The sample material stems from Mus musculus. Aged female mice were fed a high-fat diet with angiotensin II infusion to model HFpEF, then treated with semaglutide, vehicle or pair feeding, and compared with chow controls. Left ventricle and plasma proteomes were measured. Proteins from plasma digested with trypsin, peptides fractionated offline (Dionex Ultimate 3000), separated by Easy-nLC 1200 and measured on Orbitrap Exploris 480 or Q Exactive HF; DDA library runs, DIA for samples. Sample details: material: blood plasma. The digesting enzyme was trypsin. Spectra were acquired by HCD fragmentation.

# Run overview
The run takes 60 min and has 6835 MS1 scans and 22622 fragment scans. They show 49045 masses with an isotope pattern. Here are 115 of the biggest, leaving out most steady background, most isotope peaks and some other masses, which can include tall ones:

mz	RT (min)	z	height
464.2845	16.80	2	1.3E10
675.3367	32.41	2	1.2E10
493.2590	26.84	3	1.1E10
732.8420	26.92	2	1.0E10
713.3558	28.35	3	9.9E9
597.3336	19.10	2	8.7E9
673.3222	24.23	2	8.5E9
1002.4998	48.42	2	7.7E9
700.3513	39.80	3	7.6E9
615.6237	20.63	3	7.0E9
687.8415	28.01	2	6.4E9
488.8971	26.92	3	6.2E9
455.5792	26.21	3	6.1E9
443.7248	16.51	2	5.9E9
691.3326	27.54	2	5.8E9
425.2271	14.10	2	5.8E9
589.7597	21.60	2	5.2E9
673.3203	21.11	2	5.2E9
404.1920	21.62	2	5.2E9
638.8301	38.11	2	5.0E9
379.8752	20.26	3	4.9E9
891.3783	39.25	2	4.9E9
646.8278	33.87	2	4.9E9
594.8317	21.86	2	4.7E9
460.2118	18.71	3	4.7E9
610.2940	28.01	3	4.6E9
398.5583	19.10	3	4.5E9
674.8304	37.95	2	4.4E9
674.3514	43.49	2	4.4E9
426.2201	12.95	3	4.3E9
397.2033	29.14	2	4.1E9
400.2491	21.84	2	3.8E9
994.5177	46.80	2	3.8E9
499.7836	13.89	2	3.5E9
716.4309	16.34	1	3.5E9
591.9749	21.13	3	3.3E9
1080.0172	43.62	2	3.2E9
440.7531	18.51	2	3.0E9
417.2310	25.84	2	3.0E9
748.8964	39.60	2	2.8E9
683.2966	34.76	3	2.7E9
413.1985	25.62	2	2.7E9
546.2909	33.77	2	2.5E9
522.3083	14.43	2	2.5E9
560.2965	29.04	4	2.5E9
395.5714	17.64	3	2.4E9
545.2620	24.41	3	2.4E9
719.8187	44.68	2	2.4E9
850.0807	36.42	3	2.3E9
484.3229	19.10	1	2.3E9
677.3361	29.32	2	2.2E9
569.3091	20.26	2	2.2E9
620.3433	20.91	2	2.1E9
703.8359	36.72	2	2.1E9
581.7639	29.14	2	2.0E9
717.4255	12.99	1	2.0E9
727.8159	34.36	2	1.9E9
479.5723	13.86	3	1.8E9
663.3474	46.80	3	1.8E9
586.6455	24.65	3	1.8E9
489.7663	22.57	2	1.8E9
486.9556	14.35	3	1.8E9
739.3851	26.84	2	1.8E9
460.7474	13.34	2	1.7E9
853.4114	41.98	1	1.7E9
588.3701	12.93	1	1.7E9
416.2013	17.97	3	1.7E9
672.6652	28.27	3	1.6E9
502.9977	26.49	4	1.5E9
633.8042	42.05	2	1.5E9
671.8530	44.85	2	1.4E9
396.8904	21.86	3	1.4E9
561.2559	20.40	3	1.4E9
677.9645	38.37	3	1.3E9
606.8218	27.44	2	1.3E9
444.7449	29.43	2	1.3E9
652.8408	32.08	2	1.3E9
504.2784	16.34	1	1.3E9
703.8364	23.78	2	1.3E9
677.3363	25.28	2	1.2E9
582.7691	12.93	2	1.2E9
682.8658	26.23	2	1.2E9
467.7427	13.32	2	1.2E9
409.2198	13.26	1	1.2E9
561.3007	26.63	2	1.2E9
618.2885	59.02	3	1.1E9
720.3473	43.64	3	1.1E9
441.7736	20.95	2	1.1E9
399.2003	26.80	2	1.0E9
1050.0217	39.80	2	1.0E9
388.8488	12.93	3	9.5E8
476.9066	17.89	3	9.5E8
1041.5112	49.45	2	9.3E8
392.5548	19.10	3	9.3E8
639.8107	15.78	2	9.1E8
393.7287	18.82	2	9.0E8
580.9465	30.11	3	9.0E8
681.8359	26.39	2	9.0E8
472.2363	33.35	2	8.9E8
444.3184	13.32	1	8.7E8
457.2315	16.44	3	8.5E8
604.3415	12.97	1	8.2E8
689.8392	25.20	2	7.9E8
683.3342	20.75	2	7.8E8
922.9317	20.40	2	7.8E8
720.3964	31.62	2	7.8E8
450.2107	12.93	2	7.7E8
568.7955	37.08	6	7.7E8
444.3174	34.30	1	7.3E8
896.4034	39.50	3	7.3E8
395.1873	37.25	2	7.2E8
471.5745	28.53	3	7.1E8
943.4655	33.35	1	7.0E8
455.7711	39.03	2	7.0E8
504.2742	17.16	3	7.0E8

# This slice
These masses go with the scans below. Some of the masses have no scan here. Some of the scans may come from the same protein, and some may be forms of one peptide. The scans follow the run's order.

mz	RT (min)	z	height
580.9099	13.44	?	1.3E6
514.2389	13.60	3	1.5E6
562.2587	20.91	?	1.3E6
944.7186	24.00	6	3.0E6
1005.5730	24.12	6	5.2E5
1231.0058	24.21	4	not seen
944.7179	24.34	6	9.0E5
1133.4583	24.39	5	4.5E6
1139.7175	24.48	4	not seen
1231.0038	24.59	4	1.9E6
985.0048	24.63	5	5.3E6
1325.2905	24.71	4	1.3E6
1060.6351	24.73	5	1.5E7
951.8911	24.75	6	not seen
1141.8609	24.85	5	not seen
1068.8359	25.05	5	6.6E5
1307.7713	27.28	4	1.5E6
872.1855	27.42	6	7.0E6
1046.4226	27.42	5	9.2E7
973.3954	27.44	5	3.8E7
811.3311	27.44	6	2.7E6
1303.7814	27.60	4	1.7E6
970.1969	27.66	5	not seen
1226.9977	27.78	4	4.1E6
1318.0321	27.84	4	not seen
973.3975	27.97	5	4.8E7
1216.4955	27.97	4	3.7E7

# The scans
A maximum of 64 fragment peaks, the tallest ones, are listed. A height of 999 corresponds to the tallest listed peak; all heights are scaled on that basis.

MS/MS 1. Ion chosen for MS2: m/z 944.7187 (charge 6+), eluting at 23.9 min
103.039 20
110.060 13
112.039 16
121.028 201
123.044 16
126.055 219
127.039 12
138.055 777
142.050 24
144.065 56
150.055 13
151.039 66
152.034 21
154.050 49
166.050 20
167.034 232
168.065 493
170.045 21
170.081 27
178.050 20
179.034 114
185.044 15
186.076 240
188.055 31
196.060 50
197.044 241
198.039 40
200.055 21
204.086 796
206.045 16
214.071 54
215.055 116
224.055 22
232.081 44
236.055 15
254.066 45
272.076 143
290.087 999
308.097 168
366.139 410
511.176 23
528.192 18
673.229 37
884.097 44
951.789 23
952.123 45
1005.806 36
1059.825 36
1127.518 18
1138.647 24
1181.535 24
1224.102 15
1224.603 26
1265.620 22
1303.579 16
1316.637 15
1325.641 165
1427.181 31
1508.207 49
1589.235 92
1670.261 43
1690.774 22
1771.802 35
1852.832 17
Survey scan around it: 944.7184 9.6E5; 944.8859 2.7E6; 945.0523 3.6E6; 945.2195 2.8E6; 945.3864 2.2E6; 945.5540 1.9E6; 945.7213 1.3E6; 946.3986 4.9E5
What it could be: unknown

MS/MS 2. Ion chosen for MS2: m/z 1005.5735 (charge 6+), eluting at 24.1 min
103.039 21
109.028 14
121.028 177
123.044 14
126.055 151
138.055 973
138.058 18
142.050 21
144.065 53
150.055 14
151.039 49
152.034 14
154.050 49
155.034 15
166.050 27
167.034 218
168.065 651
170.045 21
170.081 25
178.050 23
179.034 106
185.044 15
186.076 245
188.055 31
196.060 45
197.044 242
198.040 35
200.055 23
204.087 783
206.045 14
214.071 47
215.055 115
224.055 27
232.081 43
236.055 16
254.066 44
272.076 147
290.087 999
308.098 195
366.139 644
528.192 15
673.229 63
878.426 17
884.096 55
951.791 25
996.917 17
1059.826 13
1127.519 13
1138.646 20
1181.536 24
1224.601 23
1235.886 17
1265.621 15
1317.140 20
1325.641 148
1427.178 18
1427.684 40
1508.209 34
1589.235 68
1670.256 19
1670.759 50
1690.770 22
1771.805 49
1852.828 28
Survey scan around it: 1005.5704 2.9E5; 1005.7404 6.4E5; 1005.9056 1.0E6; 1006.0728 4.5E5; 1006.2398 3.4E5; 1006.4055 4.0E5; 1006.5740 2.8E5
What it could be: unidentified

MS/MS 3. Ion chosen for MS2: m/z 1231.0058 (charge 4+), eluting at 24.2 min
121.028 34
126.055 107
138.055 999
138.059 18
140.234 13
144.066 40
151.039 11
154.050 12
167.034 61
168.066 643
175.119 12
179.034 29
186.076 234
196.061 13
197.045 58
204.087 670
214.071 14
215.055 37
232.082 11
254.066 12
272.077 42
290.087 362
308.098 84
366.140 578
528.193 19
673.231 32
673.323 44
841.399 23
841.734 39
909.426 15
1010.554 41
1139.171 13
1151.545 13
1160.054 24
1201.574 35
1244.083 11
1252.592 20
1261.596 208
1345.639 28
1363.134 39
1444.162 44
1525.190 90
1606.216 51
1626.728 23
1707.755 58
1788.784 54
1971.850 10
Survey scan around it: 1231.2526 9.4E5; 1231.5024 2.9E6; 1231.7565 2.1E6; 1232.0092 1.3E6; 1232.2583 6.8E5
What it could be: unknown

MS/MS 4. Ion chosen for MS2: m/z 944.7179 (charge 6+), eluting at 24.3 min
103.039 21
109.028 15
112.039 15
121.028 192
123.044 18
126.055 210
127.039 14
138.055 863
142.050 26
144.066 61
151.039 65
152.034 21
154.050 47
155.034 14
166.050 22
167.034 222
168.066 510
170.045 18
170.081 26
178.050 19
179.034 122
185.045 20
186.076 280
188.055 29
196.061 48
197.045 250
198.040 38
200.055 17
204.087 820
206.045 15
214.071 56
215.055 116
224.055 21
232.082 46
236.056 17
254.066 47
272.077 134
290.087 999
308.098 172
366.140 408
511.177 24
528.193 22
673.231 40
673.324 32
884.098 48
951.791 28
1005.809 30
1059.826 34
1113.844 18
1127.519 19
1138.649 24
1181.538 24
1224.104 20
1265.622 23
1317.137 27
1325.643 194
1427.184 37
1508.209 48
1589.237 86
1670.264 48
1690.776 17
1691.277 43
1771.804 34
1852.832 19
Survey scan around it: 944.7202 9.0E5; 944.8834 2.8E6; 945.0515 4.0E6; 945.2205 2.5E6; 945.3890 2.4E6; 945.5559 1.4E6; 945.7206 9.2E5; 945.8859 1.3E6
What it could be: unassigned

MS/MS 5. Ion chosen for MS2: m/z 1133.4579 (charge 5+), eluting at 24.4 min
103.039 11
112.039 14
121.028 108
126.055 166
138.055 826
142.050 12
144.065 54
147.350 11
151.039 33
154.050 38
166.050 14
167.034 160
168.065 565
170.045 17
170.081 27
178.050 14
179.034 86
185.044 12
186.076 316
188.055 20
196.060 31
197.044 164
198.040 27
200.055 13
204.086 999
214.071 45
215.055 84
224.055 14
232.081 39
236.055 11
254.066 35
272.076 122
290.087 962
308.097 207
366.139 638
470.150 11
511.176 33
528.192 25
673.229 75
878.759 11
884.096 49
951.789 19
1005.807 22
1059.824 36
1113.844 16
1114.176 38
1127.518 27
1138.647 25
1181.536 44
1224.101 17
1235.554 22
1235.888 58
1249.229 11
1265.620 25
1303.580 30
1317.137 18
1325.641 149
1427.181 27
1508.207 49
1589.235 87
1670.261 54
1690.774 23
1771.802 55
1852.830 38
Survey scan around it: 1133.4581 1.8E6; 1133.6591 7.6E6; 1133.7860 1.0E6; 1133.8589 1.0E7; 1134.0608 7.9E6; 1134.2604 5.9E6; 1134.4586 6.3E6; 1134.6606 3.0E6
What it could be: not identified

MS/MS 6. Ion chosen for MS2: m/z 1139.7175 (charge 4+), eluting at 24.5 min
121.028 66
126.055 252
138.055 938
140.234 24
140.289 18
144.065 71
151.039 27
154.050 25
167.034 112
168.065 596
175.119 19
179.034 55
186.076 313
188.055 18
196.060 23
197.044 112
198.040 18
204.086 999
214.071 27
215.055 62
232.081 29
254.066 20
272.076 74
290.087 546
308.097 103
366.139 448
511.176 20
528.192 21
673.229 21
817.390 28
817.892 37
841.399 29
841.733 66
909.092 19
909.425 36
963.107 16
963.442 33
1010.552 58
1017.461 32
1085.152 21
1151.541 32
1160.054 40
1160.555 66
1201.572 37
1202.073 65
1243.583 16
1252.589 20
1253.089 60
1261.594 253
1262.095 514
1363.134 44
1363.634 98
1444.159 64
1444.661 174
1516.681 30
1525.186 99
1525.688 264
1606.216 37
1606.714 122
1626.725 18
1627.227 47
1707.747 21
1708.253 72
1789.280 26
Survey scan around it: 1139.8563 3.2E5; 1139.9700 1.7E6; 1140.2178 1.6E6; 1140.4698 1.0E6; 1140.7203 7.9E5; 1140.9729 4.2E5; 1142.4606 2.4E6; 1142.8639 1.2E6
What it could be: unknown

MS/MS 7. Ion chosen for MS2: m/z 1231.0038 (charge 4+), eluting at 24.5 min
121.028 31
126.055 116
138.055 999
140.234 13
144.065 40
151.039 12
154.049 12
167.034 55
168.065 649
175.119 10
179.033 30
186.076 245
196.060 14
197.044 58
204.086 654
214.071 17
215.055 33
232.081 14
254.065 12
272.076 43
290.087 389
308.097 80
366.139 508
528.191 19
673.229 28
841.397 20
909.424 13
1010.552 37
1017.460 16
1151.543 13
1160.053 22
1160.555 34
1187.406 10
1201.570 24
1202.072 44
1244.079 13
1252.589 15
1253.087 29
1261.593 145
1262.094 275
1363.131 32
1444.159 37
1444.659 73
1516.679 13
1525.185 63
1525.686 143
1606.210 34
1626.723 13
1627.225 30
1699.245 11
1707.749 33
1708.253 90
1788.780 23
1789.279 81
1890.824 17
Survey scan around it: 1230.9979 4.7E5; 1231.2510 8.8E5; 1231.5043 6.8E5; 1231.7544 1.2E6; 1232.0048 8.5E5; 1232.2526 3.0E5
What it could be: no confident match

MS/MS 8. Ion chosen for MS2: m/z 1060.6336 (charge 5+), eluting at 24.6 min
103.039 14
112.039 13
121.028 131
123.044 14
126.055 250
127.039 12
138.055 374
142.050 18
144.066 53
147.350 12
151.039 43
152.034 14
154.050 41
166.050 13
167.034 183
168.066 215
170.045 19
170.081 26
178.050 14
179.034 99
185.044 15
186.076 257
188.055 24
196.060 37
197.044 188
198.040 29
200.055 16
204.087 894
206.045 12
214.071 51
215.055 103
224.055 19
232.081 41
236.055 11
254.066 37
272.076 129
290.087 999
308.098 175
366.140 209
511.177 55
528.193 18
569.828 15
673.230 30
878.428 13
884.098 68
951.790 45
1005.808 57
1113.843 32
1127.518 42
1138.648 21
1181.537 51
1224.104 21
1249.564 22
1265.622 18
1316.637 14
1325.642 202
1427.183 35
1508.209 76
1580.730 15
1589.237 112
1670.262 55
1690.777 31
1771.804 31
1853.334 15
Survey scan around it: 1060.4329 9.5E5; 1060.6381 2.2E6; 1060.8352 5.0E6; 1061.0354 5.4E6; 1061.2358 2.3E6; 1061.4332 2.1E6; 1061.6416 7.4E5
What it could be: none found

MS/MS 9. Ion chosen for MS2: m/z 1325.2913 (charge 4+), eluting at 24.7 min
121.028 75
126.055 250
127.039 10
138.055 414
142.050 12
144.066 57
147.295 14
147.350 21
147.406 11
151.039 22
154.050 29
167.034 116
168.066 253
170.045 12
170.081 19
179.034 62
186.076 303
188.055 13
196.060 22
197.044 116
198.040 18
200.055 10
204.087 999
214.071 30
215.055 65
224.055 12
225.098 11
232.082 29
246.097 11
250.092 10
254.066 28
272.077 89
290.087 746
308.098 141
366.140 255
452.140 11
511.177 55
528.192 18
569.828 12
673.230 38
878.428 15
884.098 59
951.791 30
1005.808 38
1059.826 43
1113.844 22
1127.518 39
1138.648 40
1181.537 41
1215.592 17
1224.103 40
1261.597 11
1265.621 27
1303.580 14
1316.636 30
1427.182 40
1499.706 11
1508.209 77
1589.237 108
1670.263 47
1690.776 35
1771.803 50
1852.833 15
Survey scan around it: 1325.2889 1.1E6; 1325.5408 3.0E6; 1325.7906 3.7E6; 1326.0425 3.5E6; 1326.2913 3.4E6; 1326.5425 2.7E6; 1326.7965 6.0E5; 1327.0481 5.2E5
What it could be: unidentified

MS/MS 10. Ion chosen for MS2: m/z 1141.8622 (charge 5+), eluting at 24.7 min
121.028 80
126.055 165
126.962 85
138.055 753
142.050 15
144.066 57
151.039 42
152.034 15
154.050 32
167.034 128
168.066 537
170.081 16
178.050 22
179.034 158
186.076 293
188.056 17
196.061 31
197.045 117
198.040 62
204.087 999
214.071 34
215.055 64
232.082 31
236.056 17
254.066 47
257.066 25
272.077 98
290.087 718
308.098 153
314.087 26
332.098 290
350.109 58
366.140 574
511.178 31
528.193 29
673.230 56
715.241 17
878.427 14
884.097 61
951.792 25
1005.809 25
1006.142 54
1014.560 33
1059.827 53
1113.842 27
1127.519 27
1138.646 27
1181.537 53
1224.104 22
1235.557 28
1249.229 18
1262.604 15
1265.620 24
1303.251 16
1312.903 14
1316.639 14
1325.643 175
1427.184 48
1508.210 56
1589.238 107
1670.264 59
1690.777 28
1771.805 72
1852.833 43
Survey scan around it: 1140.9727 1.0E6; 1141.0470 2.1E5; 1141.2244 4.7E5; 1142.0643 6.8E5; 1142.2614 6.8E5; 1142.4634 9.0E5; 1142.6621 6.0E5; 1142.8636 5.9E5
What it could be: no confident match

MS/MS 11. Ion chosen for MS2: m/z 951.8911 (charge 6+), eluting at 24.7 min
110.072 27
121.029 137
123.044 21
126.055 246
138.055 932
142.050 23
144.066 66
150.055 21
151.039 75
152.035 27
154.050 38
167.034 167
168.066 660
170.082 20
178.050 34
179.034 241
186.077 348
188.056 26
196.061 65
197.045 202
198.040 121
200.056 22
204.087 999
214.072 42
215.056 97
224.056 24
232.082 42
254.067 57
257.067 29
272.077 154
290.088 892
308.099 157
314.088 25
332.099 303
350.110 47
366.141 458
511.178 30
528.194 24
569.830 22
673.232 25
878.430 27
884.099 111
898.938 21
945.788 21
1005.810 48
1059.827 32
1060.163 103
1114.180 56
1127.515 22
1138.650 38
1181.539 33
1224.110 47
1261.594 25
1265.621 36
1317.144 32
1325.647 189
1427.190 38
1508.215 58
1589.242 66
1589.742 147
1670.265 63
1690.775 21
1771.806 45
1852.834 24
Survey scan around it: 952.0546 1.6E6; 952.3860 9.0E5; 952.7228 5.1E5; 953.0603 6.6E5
What it could be: not identified

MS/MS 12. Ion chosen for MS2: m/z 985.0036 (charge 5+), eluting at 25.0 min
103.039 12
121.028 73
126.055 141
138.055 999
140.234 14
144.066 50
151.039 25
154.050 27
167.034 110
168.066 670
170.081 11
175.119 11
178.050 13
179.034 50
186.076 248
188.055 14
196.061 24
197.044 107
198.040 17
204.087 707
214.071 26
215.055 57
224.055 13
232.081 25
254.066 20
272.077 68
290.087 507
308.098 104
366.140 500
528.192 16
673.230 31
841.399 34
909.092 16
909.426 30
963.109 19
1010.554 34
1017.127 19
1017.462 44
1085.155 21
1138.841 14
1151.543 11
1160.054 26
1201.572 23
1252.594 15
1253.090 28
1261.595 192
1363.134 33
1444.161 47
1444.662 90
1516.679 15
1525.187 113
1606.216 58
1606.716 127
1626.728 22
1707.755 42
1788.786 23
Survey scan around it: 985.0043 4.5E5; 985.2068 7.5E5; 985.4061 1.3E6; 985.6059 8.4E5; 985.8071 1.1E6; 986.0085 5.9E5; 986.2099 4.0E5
What it could be: none found

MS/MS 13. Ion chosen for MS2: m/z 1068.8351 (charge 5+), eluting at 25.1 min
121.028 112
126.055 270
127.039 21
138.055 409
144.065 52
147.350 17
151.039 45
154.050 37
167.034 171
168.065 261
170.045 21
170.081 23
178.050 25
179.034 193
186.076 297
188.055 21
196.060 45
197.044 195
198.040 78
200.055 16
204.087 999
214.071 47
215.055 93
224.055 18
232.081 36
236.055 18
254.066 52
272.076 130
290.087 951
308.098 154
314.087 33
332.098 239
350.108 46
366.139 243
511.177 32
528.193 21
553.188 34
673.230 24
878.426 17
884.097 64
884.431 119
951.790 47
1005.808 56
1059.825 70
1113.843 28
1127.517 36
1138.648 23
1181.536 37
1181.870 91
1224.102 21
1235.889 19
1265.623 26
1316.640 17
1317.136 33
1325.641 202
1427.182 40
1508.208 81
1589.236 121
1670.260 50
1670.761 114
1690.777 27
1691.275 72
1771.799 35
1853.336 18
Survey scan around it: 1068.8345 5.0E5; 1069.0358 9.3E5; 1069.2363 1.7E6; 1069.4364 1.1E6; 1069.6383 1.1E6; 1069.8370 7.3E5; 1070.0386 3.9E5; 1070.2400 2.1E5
What it could be: no confident match

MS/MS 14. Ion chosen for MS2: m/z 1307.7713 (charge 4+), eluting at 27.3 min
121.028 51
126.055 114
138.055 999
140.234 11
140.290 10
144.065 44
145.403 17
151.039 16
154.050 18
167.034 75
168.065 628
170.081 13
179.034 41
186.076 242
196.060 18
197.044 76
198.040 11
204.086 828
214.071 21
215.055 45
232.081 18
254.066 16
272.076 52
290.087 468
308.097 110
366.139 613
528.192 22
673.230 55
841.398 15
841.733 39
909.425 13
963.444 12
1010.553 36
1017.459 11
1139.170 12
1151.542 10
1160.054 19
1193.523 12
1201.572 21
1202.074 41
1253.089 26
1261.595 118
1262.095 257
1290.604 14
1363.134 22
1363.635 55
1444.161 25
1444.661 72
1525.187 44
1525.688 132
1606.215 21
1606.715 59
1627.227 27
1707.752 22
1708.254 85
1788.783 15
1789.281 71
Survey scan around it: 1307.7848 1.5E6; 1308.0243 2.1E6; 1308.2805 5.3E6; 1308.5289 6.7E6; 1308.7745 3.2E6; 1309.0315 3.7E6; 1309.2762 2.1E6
What it could be: unassigned

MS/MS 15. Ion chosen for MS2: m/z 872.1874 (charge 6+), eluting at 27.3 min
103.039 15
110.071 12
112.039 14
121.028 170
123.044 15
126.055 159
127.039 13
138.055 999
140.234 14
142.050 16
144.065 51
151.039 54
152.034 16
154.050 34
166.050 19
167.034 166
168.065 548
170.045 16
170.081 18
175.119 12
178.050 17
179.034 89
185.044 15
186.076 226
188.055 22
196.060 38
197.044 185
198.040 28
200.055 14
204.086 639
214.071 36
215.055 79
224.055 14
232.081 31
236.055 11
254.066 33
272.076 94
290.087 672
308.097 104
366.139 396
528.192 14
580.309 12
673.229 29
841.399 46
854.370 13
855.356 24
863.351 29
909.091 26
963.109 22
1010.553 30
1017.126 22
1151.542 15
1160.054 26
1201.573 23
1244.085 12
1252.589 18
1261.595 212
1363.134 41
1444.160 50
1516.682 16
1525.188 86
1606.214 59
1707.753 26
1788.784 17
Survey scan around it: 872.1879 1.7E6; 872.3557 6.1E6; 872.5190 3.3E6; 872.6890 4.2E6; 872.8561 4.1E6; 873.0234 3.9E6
What it could be: none found

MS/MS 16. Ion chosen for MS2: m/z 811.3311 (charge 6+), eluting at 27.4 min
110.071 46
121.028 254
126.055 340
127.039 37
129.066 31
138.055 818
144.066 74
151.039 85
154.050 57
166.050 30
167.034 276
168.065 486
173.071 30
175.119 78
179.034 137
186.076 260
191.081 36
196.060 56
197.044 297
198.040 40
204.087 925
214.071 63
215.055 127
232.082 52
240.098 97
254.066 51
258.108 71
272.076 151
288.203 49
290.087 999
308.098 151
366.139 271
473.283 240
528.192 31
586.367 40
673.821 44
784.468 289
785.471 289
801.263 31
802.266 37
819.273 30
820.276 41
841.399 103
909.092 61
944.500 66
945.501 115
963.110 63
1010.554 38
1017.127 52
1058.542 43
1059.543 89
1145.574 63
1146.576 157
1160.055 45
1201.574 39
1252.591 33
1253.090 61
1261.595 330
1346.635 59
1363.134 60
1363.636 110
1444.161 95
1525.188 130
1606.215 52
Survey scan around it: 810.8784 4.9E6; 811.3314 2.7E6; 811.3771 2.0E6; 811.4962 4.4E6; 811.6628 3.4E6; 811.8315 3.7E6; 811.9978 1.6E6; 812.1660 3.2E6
What it could be: none found

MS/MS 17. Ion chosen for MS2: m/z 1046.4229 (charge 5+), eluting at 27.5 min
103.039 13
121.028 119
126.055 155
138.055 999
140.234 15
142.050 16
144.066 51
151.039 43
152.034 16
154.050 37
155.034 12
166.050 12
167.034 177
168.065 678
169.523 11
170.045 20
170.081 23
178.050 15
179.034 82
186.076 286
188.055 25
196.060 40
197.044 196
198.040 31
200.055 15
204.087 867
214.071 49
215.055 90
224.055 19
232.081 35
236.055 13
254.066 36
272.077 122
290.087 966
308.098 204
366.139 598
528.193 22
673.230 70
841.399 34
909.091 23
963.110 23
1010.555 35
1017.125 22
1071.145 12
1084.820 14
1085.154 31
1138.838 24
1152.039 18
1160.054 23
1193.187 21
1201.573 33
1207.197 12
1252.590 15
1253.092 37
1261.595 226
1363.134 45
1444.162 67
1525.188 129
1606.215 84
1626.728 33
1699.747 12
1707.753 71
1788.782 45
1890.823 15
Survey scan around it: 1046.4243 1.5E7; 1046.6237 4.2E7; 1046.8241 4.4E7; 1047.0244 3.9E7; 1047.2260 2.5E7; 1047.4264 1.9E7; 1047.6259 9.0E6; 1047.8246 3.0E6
What it could be: unassigned

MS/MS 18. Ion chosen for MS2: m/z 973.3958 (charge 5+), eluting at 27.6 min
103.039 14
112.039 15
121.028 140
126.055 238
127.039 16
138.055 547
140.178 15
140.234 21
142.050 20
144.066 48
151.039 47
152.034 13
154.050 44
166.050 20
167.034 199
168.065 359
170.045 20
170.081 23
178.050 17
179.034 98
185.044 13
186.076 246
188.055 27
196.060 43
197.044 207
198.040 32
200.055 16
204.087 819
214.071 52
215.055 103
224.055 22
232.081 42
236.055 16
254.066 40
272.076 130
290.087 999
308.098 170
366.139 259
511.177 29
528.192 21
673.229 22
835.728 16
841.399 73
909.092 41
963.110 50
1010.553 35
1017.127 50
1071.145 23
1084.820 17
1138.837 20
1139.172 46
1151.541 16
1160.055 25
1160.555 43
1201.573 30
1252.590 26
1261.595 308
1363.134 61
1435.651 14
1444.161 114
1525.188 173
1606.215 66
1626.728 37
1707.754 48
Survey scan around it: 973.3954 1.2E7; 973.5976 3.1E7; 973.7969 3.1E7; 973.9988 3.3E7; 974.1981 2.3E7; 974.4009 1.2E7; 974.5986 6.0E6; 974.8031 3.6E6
What it could be: no reliable match

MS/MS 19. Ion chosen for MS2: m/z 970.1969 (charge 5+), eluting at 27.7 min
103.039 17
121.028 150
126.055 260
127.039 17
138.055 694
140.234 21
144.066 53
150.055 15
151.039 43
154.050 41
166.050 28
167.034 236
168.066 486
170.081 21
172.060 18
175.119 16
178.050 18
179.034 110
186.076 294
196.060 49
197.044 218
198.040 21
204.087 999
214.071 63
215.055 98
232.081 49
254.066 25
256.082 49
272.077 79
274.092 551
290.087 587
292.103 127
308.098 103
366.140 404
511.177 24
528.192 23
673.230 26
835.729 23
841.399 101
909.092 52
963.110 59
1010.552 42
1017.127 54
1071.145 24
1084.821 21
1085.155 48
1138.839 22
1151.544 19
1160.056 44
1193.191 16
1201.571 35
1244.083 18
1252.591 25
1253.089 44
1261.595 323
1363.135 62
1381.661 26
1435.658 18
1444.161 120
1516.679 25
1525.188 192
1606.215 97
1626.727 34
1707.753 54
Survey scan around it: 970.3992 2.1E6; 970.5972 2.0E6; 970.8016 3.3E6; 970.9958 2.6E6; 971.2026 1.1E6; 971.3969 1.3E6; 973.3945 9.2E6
What it could be: none found

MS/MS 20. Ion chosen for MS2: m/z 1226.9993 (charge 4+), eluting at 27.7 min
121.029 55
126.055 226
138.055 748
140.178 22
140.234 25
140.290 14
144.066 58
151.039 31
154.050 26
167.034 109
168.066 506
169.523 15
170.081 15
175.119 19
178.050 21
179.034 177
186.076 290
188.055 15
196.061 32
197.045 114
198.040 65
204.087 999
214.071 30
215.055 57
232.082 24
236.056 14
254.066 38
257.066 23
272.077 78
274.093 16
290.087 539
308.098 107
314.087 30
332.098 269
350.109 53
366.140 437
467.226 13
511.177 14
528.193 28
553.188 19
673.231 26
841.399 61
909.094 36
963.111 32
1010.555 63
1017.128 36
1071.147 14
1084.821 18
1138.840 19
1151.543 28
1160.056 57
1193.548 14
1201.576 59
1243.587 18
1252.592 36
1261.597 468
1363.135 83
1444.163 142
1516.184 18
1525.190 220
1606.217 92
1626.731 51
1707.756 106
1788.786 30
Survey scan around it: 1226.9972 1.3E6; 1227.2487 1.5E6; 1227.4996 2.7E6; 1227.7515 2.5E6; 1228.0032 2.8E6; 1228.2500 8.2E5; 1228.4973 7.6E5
What it could be: unidentified

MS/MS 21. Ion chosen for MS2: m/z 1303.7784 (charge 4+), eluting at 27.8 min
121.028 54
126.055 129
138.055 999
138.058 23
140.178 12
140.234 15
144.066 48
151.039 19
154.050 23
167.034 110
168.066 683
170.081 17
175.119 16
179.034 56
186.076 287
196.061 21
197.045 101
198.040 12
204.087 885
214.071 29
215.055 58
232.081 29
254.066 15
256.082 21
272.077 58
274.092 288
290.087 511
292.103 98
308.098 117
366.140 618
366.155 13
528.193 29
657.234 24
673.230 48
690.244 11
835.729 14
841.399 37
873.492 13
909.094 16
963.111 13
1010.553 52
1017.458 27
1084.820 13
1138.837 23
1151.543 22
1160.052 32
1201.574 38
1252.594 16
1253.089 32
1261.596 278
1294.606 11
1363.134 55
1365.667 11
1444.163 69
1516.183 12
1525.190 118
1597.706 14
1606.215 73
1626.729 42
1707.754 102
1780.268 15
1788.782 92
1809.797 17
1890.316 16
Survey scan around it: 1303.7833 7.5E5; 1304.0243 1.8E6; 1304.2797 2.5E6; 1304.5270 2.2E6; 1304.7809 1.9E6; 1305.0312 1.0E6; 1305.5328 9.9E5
What it could be: unknown

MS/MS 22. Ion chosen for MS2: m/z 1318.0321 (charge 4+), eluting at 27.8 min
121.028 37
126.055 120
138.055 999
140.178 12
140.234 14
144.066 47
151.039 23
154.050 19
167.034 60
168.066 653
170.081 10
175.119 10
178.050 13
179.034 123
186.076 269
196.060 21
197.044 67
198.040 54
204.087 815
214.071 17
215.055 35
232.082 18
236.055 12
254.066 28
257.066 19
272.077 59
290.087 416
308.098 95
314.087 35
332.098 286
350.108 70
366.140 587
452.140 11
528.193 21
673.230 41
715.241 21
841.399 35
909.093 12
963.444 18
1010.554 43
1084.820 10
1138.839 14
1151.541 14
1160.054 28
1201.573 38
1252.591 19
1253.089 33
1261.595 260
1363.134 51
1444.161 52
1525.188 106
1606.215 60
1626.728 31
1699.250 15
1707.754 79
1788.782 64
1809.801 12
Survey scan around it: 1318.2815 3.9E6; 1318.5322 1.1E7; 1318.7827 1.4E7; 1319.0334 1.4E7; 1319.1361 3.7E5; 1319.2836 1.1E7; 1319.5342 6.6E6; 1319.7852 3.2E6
What it could be: unassigned

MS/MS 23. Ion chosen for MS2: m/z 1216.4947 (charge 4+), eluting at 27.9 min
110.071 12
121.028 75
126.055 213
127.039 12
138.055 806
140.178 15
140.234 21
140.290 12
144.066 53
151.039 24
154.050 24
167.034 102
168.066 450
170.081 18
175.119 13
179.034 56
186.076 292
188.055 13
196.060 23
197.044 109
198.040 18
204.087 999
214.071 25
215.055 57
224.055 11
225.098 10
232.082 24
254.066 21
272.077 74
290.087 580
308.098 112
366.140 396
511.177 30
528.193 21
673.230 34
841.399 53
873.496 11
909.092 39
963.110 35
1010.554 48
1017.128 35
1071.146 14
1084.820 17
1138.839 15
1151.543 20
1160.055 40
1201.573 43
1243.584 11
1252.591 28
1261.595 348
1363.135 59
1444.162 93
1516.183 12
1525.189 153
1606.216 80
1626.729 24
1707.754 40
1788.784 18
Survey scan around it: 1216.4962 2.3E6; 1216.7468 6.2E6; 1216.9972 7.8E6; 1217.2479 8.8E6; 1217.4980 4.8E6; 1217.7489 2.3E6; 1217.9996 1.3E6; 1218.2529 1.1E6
What it could be:
1. HSIEHFNN(HexNAc4Hex5NeuGc3)NTDHSHLFTLR, highly likely
Protein: Kininogen-1 (Kng1, O08677)
Ions assigned:
  175.12 y1
  873.50 y7
  1010.55 y8
  225.10 b2
  138.06 ox HexNAc fragment
  144.07 ox HexNAc fragment
  168.07 ox HexNAc-2H2O
  186.08 ox HexNAc-H2O
  204.09 ox HexNAc
  290.09 ox NeuGc-H2O
  308.10 ox NeuGc
  366.14 ox HexHexNAc
  528.19 ox Hex2HexNAc
  841.40 Y1(3+)
  909.09 Y2(3+)
  963.11 Y3(3+)
  1017.13 Y4(3+)
  1071.15 Y5(3+)
  1160.06 Y0(2+)
  1261.60 Y1(2+)
  1363.14 Y2(2+)
  1444.16 Y3(2+)
  1525.19 Y4(2+)
  1606.22 Y5(2+)
  110.07 imm(H)

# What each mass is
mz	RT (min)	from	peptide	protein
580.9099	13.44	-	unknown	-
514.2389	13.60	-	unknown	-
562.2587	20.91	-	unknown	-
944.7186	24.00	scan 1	unknown	-
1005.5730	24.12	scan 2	unknown	-
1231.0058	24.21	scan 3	unknown	-
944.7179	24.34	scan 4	unknown	-
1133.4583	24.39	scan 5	unknown	-
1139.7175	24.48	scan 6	unknown	-
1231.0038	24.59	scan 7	unknown	-
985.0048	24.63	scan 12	unknown	-
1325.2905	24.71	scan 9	unknown	-
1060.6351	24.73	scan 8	unknown	-
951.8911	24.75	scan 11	unknown	-
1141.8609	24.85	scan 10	unknown	-
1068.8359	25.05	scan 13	unknown	-
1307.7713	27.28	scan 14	unknown	-
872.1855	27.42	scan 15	unknown	-
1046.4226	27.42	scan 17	unknown	-
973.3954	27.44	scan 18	unknown	-
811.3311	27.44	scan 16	unknown	-
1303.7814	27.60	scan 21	unknown	-
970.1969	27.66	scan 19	unknown	-
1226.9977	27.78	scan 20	unknown	-
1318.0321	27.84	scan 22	unknown	-
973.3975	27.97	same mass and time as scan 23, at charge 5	HSIEHFNN(HexNAc4Hex5NeuGc3)NTDHSHLFTLR	Kng1
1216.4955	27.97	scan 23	HSIEHFNN(HexNAc4Hex5NeuGc3)NTDHSHLFTLR	Kng1